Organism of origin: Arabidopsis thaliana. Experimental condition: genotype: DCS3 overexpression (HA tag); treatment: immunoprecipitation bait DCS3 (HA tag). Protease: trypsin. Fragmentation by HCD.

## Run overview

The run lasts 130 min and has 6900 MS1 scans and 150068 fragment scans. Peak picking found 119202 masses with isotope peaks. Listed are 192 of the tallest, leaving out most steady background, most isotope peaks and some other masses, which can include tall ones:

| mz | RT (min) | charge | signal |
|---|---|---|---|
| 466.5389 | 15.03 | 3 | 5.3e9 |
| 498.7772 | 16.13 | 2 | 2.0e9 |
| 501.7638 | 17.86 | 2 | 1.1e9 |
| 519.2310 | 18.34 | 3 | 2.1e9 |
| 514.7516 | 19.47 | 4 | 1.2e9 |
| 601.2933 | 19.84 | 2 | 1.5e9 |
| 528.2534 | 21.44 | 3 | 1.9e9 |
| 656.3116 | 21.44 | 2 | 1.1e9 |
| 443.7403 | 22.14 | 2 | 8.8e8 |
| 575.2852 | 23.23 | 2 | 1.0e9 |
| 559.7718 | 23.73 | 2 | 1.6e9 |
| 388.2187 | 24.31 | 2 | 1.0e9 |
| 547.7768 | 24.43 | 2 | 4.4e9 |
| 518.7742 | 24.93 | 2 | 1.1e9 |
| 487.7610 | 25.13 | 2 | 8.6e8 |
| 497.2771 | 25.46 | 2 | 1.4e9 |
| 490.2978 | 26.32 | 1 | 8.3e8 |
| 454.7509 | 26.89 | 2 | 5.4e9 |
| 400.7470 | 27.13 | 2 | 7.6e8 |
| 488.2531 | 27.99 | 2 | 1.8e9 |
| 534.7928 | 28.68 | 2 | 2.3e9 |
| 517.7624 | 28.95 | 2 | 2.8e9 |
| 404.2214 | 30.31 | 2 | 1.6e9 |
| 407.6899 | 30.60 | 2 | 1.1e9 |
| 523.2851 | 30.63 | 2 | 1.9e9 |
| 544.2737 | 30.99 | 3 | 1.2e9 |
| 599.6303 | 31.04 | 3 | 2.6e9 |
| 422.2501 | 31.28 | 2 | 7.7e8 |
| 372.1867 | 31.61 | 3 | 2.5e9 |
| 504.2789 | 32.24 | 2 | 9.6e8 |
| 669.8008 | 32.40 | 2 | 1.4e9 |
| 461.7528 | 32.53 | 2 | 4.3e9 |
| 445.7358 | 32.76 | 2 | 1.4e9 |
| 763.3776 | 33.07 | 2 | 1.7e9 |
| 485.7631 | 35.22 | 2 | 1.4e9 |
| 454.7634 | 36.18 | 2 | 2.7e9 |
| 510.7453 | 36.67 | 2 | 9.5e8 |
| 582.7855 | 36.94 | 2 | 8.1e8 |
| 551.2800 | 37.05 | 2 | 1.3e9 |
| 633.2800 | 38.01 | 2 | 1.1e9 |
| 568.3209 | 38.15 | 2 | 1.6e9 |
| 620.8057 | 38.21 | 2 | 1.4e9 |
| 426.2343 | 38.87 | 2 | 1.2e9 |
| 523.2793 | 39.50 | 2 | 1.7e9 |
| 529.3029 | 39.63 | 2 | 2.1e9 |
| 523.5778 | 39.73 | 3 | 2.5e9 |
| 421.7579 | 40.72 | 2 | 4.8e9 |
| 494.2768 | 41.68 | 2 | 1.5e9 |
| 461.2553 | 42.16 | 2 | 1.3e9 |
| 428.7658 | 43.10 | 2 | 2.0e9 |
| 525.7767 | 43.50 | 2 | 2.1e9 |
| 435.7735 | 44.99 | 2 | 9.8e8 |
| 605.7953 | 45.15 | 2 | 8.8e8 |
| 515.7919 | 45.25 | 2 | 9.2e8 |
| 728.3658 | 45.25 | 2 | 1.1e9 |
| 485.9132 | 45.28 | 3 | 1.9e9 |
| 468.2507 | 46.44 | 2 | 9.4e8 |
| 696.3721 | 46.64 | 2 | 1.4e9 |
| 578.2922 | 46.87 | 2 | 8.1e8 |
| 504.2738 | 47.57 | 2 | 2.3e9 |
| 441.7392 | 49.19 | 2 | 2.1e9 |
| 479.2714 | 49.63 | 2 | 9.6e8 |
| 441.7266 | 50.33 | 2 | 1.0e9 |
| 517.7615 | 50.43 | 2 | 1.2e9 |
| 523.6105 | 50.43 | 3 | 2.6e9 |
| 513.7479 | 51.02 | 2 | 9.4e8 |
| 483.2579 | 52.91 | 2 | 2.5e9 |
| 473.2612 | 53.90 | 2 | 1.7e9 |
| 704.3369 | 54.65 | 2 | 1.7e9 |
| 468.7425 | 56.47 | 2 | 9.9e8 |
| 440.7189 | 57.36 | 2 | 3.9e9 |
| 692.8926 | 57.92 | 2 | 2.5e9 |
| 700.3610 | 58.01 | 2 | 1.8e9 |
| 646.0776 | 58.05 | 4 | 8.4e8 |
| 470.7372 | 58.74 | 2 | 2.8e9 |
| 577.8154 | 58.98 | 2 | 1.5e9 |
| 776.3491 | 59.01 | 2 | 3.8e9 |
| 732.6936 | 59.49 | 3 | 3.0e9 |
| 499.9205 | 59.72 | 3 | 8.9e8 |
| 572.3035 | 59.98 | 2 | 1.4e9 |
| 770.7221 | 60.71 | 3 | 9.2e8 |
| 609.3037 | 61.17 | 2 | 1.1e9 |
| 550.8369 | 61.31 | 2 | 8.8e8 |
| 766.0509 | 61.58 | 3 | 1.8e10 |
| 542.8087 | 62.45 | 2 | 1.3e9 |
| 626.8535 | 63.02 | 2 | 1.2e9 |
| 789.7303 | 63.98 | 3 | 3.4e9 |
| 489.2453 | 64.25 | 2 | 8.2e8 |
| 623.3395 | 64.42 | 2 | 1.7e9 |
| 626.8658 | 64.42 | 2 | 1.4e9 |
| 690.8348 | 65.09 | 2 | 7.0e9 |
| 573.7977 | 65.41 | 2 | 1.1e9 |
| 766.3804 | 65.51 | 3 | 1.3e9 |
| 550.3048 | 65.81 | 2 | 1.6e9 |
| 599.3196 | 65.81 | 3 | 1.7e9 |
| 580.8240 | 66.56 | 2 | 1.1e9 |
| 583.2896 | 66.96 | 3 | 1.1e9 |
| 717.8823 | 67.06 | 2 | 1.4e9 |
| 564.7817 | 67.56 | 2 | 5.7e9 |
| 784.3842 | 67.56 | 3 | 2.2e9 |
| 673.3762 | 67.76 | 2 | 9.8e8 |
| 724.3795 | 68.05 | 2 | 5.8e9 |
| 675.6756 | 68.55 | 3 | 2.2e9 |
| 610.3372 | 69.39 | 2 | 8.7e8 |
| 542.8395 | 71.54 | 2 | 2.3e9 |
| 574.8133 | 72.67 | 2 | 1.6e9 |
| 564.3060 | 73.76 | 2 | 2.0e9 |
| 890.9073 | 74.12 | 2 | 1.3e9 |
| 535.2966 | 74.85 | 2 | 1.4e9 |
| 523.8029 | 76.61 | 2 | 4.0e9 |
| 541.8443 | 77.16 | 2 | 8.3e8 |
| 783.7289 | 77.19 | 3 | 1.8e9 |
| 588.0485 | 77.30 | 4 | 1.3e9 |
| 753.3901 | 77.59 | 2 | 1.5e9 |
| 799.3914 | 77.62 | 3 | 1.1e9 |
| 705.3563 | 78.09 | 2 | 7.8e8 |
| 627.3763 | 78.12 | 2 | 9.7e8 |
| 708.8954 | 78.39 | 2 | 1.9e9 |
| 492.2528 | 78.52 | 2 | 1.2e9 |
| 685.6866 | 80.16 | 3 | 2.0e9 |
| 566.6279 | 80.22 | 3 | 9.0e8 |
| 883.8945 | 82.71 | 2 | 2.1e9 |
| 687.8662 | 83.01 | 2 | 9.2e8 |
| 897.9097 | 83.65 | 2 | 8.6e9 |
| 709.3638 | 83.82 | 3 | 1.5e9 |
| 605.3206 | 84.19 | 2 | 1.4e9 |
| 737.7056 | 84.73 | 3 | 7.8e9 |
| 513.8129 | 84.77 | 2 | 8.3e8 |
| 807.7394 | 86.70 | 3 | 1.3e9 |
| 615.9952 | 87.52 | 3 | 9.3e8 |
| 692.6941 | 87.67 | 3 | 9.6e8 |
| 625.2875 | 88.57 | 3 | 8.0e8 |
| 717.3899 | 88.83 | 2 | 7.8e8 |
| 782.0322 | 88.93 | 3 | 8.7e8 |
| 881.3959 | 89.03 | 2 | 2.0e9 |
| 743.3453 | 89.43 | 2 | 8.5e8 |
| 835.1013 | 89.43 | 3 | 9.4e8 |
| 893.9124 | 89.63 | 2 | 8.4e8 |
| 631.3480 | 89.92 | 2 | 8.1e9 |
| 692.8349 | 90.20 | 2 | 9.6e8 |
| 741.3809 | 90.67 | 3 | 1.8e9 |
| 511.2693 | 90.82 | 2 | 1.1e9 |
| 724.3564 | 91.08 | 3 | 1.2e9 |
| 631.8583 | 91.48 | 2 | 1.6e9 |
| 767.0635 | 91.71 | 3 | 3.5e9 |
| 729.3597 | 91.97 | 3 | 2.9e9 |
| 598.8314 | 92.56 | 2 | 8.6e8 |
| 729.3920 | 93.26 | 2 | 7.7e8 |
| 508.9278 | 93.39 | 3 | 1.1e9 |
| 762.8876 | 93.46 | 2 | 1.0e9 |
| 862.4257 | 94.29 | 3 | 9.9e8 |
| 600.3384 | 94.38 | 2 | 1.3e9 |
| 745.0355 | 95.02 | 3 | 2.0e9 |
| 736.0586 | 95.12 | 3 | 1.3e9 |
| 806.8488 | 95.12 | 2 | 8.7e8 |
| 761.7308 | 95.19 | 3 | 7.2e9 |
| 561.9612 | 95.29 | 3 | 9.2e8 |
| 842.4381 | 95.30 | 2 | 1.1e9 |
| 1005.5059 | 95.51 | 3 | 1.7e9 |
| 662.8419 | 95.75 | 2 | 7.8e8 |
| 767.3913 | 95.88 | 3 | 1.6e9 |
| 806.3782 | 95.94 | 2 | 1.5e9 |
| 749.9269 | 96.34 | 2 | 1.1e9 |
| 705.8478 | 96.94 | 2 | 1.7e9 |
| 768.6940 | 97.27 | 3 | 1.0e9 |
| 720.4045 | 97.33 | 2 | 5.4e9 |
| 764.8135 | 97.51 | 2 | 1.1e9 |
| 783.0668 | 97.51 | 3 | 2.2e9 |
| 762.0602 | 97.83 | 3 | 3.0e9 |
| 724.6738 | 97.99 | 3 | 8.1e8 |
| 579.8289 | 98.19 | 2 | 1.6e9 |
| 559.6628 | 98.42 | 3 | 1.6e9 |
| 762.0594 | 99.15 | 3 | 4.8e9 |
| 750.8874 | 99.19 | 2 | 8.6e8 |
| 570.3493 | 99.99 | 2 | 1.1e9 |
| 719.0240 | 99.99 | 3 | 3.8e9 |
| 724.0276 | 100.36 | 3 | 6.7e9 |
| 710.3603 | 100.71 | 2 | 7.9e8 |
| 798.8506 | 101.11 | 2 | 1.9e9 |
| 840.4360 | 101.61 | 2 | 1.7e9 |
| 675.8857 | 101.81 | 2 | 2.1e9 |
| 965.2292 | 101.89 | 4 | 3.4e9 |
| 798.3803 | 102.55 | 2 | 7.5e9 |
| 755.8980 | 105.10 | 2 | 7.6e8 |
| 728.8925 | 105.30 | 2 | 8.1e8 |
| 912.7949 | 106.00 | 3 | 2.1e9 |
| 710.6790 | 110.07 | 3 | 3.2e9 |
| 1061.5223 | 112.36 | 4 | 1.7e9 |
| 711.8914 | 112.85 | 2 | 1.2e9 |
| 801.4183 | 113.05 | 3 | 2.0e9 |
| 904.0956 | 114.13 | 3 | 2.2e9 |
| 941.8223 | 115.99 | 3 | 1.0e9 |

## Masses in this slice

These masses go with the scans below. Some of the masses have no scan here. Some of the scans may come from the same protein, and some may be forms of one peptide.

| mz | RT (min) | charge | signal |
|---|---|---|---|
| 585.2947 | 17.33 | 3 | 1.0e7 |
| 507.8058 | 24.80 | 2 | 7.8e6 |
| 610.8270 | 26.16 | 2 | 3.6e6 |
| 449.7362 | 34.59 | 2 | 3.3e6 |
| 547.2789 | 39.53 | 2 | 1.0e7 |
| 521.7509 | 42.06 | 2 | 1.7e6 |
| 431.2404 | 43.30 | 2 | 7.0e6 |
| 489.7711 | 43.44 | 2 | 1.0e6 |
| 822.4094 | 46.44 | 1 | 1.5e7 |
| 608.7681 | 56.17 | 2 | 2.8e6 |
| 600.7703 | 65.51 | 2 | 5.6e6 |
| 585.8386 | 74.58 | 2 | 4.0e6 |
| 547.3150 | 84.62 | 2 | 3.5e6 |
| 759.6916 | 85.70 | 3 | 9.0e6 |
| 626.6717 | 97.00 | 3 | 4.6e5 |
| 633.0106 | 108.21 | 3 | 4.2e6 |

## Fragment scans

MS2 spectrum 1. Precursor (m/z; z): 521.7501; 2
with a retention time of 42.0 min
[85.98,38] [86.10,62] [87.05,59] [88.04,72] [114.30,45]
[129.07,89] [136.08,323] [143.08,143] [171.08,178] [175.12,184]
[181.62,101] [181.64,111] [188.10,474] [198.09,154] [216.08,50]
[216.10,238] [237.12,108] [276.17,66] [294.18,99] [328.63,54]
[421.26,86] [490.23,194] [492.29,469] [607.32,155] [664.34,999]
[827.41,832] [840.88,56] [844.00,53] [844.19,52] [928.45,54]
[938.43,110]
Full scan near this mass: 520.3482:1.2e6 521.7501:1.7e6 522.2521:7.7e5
Peak identities: 87.05 is a(1), 88.04 is D immonium, 136.08 is Y immonium, 175.12 is y(1), 188.10 is a(2), 198.09 is b(2)-H2O, 216.10 is b(2), 421.26 is y(3), 492.29 is y(4), 607.32 is y(5), 664.34 is y(6), 827.41 is y(7), 928.45 is y(8)
Sequence: NTYGDAFVR
Assignment confidence: 99%

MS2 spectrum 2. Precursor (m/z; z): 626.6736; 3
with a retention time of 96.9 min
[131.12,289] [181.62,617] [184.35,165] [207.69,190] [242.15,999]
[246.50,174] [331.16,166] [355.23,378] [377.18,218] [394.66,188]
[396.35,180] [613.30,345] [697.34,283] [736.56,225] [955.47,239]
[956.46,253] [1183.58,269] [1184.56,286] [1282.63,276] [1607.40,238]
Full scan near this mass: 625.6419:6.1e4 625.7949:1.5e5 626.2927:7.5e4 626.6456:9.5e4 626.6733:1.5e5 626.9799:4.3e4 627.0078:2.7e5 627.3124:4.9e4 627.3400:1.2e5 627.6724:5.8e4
Peak identities: 242.15 is b(2), 355.23 is b(3), 377.18 is y(3), 613.30 is y(5), 697.34 is y(12)-NH3²⁺, 955.47 is y(8), 1183.58 is y(10), 1282.63 is y(11)
Sequence: LQLLQVDIDNLHVSRD
Assignment confidence: 90%

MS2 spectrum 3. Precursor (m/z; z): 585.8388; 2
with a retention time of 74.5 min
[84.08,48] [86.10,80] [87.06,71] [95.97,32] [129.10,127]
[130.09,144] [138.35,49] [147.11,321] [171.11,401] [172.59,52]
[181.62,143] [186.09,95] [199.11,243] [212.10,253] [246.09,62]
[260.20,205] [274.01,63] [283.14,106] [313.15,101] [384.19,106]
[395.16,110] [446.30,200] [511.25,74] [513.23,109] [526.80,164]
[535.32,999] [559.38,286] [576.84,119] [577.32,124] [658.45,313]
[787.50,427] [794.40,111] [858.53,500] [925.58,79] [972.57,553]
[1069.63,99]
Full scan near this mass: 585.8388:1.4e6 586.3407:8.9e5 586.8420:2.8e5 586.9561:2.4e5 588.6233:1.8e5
Peak identities: 84.08 is K-NH3 immonium, 86.10 is L/I immonium, 87.06 is N immonium, 129.10 is y(1)-H2O, 130.09 is y(1)-NH3, 147.11 is y(1), 171.11 is a(2), 186.09 is int NA, 199.11 is b(2), 212.10 is int PN, 260.20 is y(2), 283.14 is int PNA, 313.15 is b(3), 384.19 is b(4), 446.30 is y(4), 511.25 is int PNAEV, 513.23 is b(5), 526.80 is y(10)-NH3²⁺, 535.32 is y(10)²⁺, 559.38 is y(5), 576.84 is precursor-H2O²⁺, 577.32 is precursor-NH3²⁺, 658.45 is y(6), 787.50 is y(7), 794.40 is b(8)-H2O, 858.53 is y(8), 972.57 is y(9), 1069.63 is y(10)
Sequence: TPNAEVLSVLK
Assignment confidence: 99%

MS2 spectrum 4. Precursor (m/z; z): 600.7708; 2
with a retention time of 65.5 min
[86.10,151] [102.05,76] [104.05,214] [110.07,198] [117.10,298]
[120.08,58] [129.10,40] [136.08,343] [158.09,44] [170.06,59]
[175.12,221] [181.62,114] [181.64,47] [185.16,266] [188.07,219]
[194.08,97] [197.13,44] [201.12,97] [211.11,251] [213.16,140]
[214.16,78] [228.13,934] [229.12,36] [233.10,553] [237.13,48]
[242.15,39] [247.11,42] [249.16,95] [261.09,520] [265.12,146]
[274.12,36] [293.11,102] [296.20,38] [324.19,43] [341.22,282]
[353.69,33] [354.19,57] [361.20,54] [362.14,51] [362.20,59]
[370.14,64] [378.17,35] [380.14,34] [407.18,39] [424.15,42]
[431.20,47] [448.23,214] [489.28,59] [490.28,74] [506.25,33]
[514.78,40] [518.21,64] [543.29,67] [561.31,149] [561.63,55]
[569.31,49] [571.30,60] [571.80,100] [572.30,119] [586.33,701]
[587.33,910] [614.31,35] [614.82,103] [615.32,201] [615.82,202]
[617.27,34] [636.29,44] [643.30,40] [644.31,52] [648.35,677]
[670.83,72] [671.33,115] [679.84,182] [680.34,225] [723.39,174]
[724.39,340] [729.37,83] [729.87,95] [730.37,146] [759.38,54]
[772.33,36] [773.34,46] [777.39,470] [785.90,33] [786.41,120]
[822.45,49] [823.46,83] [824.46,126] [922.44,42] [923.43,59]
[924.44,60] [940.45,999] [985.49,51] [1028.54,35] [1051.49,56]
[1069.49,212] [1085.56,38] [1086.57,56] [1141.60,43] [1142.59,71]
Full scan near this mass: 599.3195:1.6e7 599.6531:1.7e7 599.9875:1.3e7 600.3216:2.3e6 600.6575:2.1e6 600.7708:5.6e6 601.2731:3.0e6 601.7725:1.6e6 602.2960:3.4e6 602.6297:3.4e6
Peak identities: 86.10 is L/I immonium, 102.05 is E immonium, 104.05 is M immonium, 136.08 is Y immonium, 158.09 is y(1)-NH3, 175.12 is y(1), 233.10 is a(2), 261.09 is b(2), 361.20 is y(2), 424.15 is b(3), 431.20 is y(3)-NH3, 448.23 is y(3), 561.31 is y(4), 648.35 is y(5), 759.38 is y(6)-H2O, 777.39 is y(6), 922.44 is y(7)-H2O, 923.43 is y(7)-NH3, 940.45 is y(7), 1051.49 is y(8)-H2O, 1069.49 is y(8)
Sequence: MEYESISWR
Assignment confidence: 99%

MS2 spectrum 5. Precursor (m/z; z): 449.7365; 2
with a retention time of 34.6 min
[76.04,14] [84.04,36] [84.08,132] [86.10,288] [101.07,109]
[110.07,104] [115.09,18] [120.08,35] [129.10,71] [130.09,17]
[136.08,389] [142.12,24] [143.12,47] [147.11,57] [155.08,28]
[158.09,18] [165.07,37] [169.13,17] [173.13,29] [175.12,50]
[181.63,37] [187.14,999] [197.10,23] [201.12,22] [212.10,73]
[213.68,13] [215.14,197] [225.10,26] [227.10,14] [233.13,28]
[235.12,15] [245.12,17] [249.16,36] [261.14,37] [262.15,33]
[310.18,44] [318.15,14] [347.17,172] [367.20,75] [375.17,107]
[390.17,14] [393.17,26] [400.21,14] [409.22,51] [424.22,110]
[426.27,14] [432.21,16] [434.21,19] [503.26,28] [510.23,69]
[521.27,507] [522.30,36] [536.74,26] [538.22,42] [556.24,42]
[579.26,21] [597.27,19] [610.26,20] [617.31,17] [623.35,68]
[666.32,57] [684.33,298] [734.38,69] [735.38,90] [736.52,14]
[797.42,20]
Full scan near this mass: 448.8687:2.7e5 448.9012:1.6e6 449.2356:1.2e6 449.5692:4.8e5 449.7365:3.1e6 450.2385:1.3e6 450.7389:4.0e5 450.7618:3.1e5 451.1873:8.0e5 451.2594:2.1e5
Peak identities: 84.08 is K-NH3 immonium, 86.10 is L/I immonium, 129.10 is y(1)-H2O, 130.09 is y(1)-NH3, 136.08 is Y immonium, 147.11 is y(1), 155.08 is int PG, 187.14 is a(2), 212.10 is int PGG, 215.14 is b(2), 261.14 is y(5)²⁺, 310.18 is y(2), 367.20 is y(3), 375.17 is int YPGG, 424.22 is y(4), 521.27 is y(5), 684.33 is y(6), 797.42 is y(7)
Sequence: TLYPGGYK
Assignment confidence: 99%

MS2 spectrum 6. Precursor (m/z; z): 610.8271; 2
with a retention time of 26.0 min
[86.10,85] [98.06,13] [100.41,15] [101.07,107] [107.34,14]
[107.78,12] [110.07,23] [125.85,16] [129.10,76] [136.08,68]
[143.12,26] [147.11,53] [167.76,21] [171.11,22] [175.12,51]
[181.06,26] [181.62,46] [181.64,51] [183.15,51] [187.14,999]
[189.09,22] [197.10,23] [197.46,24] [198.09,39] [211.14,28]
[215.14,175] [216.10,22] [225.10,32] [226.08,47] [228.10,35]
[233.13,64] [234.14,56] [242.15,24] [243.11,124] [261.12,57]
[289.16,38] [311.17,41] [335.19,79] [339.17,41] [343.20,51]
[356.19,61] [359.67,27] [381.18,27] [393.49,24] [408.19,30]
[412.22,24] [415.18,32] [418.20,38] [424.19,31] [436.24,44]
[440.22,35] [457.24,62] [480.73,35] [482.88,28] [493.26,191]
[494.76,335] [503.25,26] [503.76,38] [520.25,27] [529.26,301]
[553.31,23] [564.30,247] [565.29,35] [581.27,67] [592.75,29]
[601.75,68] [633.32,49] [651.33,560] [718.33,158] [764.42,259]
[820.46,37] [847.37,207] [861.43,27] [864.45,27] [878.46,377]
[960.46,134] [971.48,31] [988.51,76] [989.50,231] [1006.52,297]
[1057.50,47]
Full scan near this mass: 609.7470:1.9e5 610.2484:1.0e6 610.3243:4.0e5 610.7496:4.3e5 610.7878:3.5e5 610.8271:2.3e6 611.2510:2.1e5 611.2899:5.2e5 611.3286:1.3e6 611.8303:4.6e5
Peak identities: 86.10 is L/I immonium, 101.07 is Q immonium, 129.10 is y(1)-H2O, 147.11 is y(1), 187.14 is a(2), 189.09 is int TS, 198.09 is int SAG-H2O, 215.14 is b(2), 216.10 is int SAG, 234.14 is y(2), 242.15 is int IQ, 243.11 is int QN, 335.19 is y(3), 343.20 is b(3), 356.19 is int IQN, 436.24 is y(4), 440.22 is b(4)-NH3, 457.24 is b(4), 493.26 is y(5), 494.76 is y(10)-H2O²⁺, 503.76 is y(10)²⁺, 564.30 is y(6), 633.32 is y(7)-H2O, 651.33 is y(7), 764.42 is y(8), 861.43 is y(9)-NH3, 878.46 is y(9), 988.51 is y(10)-H2O, 989.50 is y(10)-NH3, 1006.52 is y(10)
Sequence: TIQNLSAGTTSK
Assignment confidence: 99%

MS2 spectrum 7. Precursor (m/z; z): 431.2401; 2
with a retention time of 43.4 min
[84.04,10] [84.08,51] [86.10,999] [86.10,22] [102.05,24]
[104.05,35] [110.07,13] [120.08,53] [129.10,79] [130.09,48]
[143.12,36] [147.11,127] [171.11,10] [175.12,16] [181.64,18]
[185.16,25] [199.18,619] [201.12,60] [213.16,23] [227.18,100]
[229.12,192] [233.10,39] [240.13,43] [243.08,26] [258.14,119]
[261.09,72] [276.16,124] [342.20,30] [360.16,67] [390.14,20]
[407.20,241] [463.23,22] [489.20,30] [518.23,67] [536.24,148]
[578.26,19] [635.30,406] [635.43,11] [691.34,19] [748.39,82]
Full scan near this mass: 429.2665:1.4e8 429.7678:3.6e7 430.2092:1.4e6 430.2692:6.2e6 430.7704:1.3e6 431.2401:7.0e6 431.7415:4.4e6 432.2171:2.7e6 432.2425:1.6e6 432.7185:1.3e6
Peak identities: 84.04 is E-H2O immonium, 84.08 is K-NH3 immonium, 86.10 is L/I immonium, 102.05 is E immonium, 104.05 is M immonium, 129.10 is y(1)-H2O, 130.09 is y(1)-NH3, 147.11 is y(1), 185.16 is int IV-CO, 199.18 is a(2), 201.12 is int VE-CO, 213.16 is int IV, 227.18 is b(2), 229.12 is int VE, 233.10 is int EM-CO, 243.08 is int EM-H2O, 258.14 is y(2)-H2O, 261.09 is int EM, 276.16 is y(2), 342.20 is int IVE, 360.16 is int VEM, 390.14 is int EME, 407.20 is y(3), 489.20 is int VEME, 518.23 is y(4)-H2O, 536.24 is y(4), 635.30 is y(5), 748.39 is y(6)
Sequence: LIVEMEK
Assignment confidence: 99%

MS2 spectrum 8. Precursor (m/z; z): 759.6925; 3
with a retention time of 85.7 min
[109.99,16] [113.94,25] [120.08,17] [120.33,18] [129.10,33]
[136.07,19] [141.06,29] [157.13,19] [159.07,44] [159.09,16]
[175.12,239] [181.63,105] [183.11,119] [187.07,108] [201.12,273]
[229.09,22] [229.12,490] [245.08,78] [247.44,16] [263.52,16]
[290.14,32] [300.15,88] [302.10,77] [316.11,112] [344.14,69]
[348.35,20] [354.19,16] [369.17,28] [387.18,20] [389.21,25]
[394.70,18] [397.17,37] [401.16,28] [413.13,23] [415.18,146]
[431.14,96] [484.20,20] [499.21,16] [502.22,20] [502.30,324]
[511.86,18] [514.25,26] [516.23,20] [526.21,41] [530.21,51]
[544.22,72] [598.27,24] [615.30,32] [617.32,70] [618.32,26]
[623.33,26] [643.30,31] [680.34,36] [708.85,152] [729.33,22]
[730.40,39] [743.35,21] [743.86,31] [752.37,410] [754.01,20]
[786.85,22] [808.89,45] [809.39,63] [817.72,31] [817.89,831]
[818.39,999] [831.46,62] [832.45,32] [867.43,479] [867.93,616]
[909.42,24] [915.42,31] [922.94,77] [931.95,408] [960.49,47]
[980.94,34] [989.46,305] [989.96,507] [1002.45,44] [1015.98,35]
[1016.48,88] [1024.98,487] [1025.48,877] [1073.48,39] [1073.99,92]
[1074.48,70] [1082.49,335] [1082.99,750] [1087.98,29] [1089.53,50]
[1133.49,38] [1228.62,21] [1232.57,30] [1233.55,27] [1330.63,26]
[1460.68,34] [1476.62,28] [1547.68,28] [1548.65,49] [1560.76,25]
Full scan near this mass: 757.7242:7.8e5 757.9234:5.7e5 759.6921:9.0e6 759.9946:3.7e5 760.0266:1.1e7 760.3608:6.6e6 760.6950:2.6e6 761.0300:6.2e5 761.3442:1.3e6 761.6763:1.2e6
Peak identities: 159.07 is int DA-CO, 175.12 is y(1), 187.07 is int DA, 201.12 is a(2), 229.12 is b(2), 245.08 is int DE, 290.14 is y(2), 300.15 is b(3), 302.10 is int DAD, 316.11 is int ADE, 344.14 is int DEV, 387.18 is a(4), 389.21 is y(3), 397.17 is b(4)-H2O, 415.18 is b(4), 431.14 is int DADE, 502.30 is y(4), 516.23 is a(5), 526.21 is b(5)-H2O, 544.22 is b(5), 617.32 is y(5), 623.33 is y(10)²⁺, 643.30 is b(6), 680.34 is y(11)²⁺, 708.85 is y(12)²⁺, 730.40 is y(6), 743.86 is y(13)-NH3²⁺, 752.37 is y(13)²⁺, 754.01 is precursor-NH3³⁺, 808.89 is y(14)-H2O²⁺, 809.39 is y(14)-NH3²⁺, 817.89 is y(14)²⁺, 818.39 is y(14)²⁺ M+1, 831.46 is y(7), 867.43 is y(15)²⁺, 867.93 is y(15)²⁺ M+1, 922.94 is y(16)-H2O²⁺, 931.95 is y(16)²⁺, 960.49 is y(8), 980.94 is y(17)-NH3²⁺, 989.46 is y(17)²⁺, 989.96 is y(17)²⁺ M+1, 1015.98 is y(18)-H2O²⁺, 1016.48 is y(18)-NH3²⁺, 1024.98 is y(18)²⁺, 1025.48 is y(18)²⁺ M+1, 1073.48 is y(19)-H2O²⁺, 1073.99 is y(19)-NH3²⁺, 1082.49 is y(19)²⁺, 1082.99 is y(19)²⁺ M+1, 1089.53 is y(9), 1228.62 is y(10)-NH3, 1547.68 is b(14)
Sequence: LDADEVMSGNREETLDLVDR
Assignment confidence: 99%

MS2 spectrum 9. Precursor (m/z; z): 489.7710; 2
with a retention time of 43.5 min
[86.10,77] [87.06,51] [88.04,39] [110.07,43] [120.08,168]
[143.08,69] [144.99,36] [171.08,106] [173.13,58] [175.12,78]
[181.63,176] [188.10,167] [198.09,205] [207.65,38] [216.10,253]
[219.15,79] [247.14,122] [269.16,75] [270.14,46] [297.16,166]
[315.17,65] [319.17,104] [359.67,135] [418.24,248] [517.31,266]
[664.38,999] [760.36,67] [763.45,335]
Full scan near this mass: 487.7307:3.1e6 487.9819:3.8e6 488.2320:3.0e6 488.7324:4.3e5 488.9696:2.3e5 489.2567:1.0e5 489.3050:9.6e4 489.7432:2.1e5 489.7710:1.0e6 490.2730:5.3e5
Peak identities: 87.06 is a(1), 120.08 is F immonium, 175.12 is y(1), 188.10 is a(2), 198.09 is b(2)-H2O, 216.10 is b(2), 219.15 is int VF-CO, 247.14 is int VF, 297.16 is b(3)-H2O, 315.17 is b(3), 319.17 is y(3), 418.24 is y(4), 517.31 is y(5), 664.38 is y(6), 763.45 is y(7)
Sequence: NTVFVVSGR
Assignment confidence: 99%

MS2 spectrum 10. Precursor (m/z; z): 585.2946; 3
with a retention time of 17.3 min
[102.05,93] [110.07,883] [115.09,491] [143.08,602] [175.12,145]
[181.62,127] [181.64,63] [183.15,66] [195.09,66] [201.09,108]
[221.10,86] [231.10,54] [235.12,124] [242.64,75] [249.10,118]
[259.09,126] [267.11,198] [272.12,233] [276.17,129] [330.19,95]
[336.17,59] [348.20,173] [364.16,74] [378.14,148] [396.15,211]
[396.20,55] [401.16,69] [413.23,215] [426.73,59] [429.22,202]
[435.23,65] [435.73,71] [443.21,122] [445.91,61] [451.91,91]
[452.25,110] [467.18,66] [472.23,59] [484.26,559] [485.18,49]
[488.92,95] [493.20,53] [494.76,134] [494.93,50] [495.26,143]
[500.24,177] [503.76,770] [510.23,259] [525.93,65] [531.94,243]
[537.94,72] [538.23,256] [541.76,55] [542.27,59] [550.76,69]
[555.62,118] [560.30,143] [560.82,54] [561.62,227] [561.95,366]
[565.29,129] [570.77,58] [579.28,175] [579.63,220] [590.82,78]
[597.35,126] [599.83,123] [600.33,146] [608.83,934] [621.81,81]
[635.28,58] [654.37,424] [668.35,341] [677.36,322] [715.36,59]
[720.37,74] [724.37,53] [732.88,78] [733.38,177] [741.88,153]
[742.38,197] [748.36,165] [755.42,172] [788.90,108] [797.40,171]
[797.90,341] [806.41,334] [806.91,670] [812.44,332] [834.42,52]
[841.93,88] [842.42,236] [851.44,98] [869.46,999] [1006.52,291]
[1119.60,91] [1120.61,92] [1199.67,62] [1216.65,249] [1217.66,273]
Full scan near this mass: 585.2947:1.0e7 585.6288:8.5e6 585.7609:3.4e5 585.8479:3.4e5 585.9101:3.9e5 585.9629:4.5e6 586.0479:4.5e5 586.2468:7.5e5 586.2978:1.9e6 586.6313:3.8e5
Peak identities: no assignments
Sequence: no peptide assigned

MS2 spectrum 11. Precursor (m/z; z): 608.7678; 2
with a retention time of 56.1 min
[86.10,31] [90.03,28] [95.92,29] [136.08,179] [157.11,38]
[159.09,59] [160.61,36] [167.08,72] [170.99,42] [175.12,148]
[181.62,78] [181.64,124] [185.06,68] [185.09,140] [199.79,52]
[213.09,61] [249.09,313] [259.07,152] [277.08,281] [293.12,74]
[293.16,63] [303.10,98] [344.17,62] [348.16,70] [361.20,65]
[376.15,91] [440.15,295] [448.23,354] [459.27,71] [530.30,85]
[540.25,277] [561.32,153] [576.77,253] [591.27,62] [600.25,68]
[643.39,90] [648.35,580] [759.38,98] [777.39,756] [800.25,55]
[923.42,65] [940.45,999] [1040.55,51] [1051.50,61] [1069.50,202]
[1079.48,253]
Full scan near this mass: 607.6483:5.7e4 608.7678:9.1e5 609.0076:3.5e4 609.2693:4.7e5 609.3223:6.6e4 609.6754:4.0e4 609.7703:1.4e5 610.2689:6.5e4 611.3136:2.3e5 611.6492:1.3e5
Relative to scan 4, this peptide measures about 15.99 Da heavier. Recurring here: scan 4's y(1), y(2), y(3), y(4), y(5), y(6), y(7) and y(8). Shifted by that mass: that scan's b(2) to 277.08, b(3) to 440.15.
Peak identities: 86.10 is L/I immonium, 136.08 is Y immonium, 159.09 is W immonium, 175.12 is y(1), 213.09 is b(2)-CH4SO, 249.09 is a(2), 259.07 is b(2)-H2O, 277.08 is b(2), 293.12 is int EY, 344.17 is y(2)-NH3, 361.20 is y(2), 376.15 is b(3)-CH4SO, 440.15 is b(3), 448.23 is y(3), 561.32 is y(4), 576.77 is precursor-CH4SO²⁺, 600.25 is precursor-NH3²⁺, 648.35 is y(5), 759.38 is y(6)-H2O, 777.39 is y(6), 940.45 is y(7), 1069.50 is y(8)
Sequence: M[Oxidation]EYESISWR
Assignment confidence: 99%

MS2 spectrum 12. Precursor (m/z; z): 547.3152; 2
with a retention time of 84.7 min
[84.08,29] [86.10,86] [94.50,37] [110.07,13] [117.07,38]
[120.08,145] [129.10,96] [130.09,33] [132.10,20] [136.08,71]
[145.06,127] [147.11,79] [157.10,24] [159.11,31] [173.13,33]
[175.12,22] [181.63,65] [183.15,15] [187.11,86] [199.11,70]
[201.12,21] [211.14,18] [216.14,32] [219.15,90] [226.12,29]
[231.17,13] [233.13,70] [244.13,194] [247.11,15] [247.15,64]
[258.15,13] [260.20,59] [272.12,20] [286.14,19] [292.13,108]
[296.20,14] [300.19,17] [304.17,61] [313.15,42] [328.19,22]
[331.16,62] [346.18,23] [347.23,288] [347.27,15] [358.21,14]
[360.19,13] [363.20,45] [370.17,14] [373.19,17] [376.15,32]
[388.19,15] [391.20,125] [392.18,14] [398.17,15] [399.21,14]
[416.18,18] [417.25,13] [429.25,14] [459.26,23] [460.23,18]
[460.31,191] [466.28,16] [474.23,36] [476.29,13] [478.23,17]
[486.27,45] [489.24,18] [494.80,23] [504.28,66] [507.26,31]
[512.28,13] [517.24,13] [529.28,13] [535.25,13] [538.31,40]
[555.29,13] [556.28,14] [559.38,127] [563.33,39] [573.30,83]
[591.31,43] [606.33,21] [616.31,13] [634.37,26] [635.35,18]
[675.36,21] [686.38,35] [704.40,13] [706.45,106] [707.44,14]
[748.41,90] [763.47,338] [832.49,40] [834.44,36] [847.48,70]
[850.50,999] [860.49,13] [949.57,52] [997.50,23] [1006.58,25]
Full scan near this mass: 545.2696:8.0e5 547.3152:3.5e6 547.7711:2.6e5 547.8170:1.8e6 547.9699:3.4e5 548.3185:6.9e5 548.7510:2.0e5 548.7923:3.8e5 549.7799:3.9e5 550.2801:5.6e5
Peak identities: 84.08 is K-NH3 immonium, 86.10 is L/I immonium, 117.07 is a(2), 120.08 is F immonium, 129.10 is y(1)-H2O, 130.09 is y(1)-NH3, 145.06 is b(2), 147.11 is y(1), 157.10 is int GV, 159.11 is int VS-CO, 173.13 is int IS-CO, 187.11 is int VS, 201.12 is int IS, 216.14 is a(3), 219.15 is int FV-CO, 226.12 is b(3)-H2O, 244.13 is b(3), 247.15 is int FV, 260.20 is y(2), 292.13 is int SGF, 300.19 is int VIS, 304.17 is int GFV, 313.15 is b(4)-H2O, 331.16 is b(4), 347.23 is y(3), 360.19 is a(5), 370.17 is b(5)-H2O, 388.19 is b(5), 391.20 is int VSGF, 417.25 is y(8)-NH3²⁺, 460.31 is y(4), 466.28 is y(9)-H2O²⁺, 494.80 is y(10)-H2O²⁺, 507.26 is a(6), 517.24 is b(6)-H2O, 535.25 is b(6), 538.31 is precursor-H2O²⁺, 559.38 is y(5), 616.31 is b(7)-H2O, 706.45 is y(6), 763.47 is y(7), 832.49 is y(8)-H2O, 834.44 is b(9), 850.50 is y(8), 949.57 is y(9), 1006.58 is y(10)
Sequence: SGVSGFVISLK
Assignment confidence: 99%

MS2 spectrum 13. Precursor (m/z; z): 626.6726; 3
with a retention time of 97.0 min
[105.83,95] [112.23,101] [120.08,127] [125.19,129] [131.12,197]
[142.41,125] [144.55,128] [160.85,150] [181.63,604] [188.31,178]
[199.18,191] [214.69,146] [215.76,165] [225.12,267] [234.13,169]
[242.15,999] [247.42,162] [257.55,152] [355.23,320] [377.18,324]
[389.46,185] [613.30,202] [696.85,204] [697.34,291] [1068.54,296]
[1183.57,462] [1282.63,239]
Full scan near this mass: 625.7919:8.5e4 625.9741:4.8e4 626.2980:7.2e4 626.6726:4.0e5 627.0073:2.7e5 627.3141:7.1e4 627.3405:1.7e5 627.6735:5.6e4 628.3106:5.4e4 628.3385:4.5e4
The same precursor as scan 2 and at about the same time. Recurring here: that scan's b(2), b(3), y(3), y(5), y(10) and y(11).
Peak identities: 225.12 is b(2)-NH3, 242.15 is b(2), 355.23 is b(3), 377.18 is y(3), 613.30 is y(5), 696.85 is y(12)-H2O²⁺, 697.34 is y(12)-NH3²⁺, 1068.54 is y(9), 1183.57 is y(10), 1282.63 is y(11)
Sequence: LQLLQVDIDNLHVSRD
Assignment confidence: 90%

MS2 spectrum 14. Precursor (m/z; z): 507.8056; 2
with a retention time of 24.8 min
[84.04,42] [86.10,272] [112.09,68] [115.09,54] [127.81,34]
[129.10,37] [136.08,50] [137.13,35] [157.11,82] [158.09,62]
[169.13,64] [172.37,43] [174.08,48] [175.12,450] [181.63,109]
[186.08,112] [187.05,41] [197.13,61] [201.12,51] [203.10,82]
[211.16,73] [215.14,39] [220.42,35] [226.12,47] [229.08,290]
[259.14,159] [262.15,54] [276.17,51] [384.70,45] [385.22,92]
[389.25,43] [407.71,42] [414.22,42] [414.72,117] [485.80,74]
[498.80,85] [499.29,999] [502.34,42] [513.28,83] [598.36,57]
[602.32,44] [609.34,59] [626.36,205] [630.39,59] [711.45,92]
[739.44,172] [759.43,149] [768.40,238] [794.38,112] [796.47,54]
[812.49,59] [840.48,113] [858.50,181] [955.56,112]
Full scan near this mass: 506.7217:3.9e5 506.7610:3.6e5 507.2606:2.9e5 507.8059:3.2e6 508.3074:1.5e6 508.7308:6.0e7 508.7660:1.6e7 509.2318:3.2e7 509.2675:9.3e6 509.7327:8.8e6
Peak identities: 84.04 is E-H2O immonium, 86.10 is L/I immonium, 112.09 is R-NH3 immonium, 157.11 is y(1)-H2O, 158.09 is y(1)-NH3, 175.12 is y(1), 197.13 is int LT-H2O, 215.14 is int LT, 259.14 is y(2)-NH3, 276.17 is y(2), 389.25 is y(3), 498.80 is precursor-H2O²⁺, 499.29 is precursor-NH3²⁺, 502.34 is y(4), 513.28 is b(5), 598.36 is y(6)-H2O, 609.34 is b(6)-NH3, 626.36 is b(6), 711.45 is y(7)-H2O, 739.44 is b(7), 840.48 is b(8), 858.50 is y(8)
Sequence: REIGGILTR
Assignment confidence: 50%
Runners-up: RIINELTR 30%
The fragments do not clearly separate these candidates.

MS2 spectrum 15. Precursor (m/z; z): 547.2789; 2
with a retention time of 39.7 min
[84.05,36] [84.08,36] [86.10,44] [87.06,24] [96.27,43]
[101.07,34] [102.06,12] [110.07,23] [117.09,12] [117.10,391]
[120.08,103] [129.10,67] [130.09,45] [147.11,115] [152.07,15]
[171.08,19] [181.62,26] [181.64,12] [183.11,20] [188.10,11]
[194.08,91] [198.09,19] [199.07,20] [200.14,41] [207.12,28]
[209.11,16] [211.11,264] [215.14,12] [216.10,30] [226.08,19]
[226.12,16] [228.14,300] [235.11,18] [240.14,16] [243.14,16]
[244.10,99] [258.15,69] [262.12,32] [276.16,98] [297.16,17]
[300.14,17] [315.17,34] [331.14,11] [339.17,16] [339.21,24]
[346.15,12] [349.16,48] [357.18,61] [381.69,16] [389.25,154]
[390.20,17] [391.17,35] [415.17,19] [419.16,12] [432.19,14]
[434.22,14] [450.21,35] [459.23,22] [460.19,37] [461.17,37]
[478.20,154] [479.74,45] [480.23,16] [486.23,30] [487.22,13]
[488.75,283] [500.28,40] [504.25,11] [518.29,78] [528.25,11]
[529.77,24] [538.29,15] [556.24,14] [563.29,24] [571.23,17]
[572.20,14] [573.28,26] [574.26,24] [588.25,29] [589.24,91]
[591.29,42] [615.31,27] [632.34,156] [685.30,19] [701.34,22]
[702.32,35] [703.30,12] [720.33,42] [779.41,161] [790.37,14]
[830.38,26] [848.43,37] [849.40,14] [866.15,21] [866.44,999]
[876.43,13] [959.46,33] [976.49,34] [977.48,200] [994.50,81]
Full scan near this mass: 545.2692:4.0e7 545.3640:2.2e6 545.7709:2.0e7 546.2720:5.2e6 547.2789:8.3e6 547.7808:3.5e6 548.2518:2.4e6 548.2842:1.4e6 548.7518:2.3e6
Peak identities: 84.05 is E-H2O immonium, 84.08 is K-NH3 immonium, 86.10 is L/I immonium, 87.06 is N immonium, 101.07 is Q immonium, 102.06 is E immonium, 120.08 is F immonium, 129.10 is y(1)-H2O, 130.09 is y(1)-NH3, 147.11 is y(1), 188.10 is int QS-CO, 198.09 is int QS-H2O, 200.14 is a(2), 207.12 is int SF-CO, 211.11 is b(2)-NH3, 215.14 is int EL-CO, 216.10 is int QS, 226.08 is int NE-H2O, 228.14 is b(2), 235.11 is int SF, 243.14 is int EL, 244.10 is int NE, 258.15 is y(2)-H2O, 262.12 is int FN, 276.16 is y(2), 297.16 is b(3)-H2O, 315.17 is b(3), 349.16 is int SFN, 357.18 is int NEL, 381.69 is y(6)-NH3²⁺, 389.25 is y(3), 390.20 is y(6)²⁺, 391.17 is int FNE, 478.20 is int SFNE, 486.23 is int NELE, 488.75 is y(8)-H2O²⁺, 500.28 is y(4)-H2O, 504.25 is int FNEL, 518.29 is y(4), 615.31 is y(5)-NH3, 632.34 is y(5), 779.41 is y(6), 848.43 is y(7)-H2O, 866.44 is y(7), 976.49 is y(8)-H2O, 977.48 is y(8)-NH3, 994.50 is y(8)
Sequence: VQSFNELEK
Assignment confidence: 99%

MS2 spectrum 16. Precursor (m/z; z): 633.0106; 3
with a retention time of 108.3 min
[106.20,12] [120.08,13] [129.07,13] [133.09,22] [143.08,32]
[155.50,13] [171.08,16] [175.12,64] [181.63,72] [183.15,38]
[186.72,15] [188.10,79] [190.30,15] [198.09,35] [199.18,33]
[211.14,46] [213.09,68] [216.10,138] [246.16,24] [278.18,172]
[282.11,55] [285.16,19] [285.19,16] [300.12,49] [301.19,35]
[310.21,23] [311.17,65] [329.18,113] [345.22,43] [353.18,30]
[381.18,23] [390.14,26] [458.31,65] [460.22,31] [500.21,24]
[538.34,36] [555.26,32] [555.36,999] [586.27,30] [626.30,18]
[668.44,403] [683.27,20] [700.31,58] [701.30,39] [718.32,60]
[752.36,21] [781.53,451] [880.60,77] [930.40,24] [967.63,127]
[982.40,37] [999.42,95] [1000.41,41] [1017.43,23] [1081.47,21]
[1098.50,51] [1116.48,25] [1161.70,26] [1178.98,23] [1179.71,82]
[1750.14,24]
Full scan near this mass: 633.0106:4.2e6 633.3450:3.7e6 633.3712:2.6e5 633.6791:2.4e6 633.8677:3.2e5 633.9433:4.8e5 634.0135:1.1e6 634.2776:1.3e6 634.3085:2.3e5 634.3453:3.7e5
Peak identities: 175.12 is y(1), 183.15 is int LP-CO, 188.10 is a(2), 198.09 is b(2)-H2O, 211.14 is int LP, 213.09 is int PD, 216.10 is b(2), 246.16 is y(2), 278.18 is y(5)²⁺, 282.11 is int PDS-H2O, 300.12 is int PDS, 301.19 is a(3), 310.21 is int PLV, 311.17 is b(3)-H2O, 329.18 is b(3), 345.22 is y(3), 390.14 is int MGSN, 458.31 is y(4), 460.22 is b(4), 538.34 is y(5)-NH3, 555.36 is y(5), 586.27 is b(6)-H2O, 668.44 is y(6), 700.31 is b(7)-H2O, 701.30 is b(7)-NH3, 718.32 is b(7), 781.53 is y(7), 880.60 is y(8), 930.40 is b(9), 967.63 is y(9), 999.42 is b(10)-H2O, 1000.41 is b(10)-NH3, 1017.43 is b(10), 1098.50 is b(11)-H2O, 1161.70 is y(11)-H2O, 1179.71 is y(11)
Sequence: NTLMGSNPDSVLLPLVAR
Assignment confidence: 99%

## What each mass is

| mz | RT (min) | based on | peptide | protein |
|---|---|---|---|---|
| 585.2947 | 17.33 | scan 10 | unlabelled | - |
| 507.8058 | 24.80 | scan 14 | REIGGILTR (uncertain) | MTERF4, if the peptide is right |
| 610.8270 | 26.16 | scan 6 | TIQNLSAGTTSK | FZL |
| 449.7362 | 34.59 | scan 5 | TLYPGGYK | FZL |
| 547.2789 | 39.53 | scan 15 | VQSFNELEK | FZL |
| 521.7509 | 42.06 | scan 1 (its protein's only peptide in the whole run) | NTYGDAFVR | LSM6B (rests on one peptide) |
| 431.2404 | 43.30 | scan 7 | LIVEMEK | FZL |
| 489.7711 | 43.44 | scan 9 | NTVFVVSGR | TPS9 |
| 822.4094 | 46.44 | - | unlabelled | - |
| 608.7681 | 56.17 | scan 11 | M[Oxidation]EYESISWR | FZL |
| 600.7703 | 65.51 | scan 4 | MEYESISWR | FZL |
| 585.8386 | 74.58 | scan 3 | TPNAEVLSVLK | TPS9 |
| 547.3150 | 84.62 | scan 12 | SGVSGFVISLK | FZL |
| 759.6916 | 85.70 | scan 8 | LDADEVMSGNREETLDLVDR | FZL |
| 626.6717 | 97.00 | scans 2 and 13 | LQLLQVDIDNLHVSRD | FZL |
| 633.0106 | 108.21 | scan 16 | NTLMGSNPDSVLLPLVAR | FZL |

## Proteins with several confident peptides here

- Scans 2, 4, 5, 6, 7, 8, 11, 12, 13, 15 and 16: 9 peptides of Probable transmembrane GTPase FZO-like, chloroplastic (FZL, Q1KPV0). These scans cover residues 65-72, 85-104, 172-189, 251-261, 310-316, 552-560, 627-635, 754-765 and 893-908 of its 912 residues.
- Scans 3 and 9: 2 peptides of Probable alpha,alpha-trehalose-phosphate synthase [UDP-forming] 9 (TPS9, Q9LRA7). These scans cover residues 611-621 and 629-637 of its 867 residues.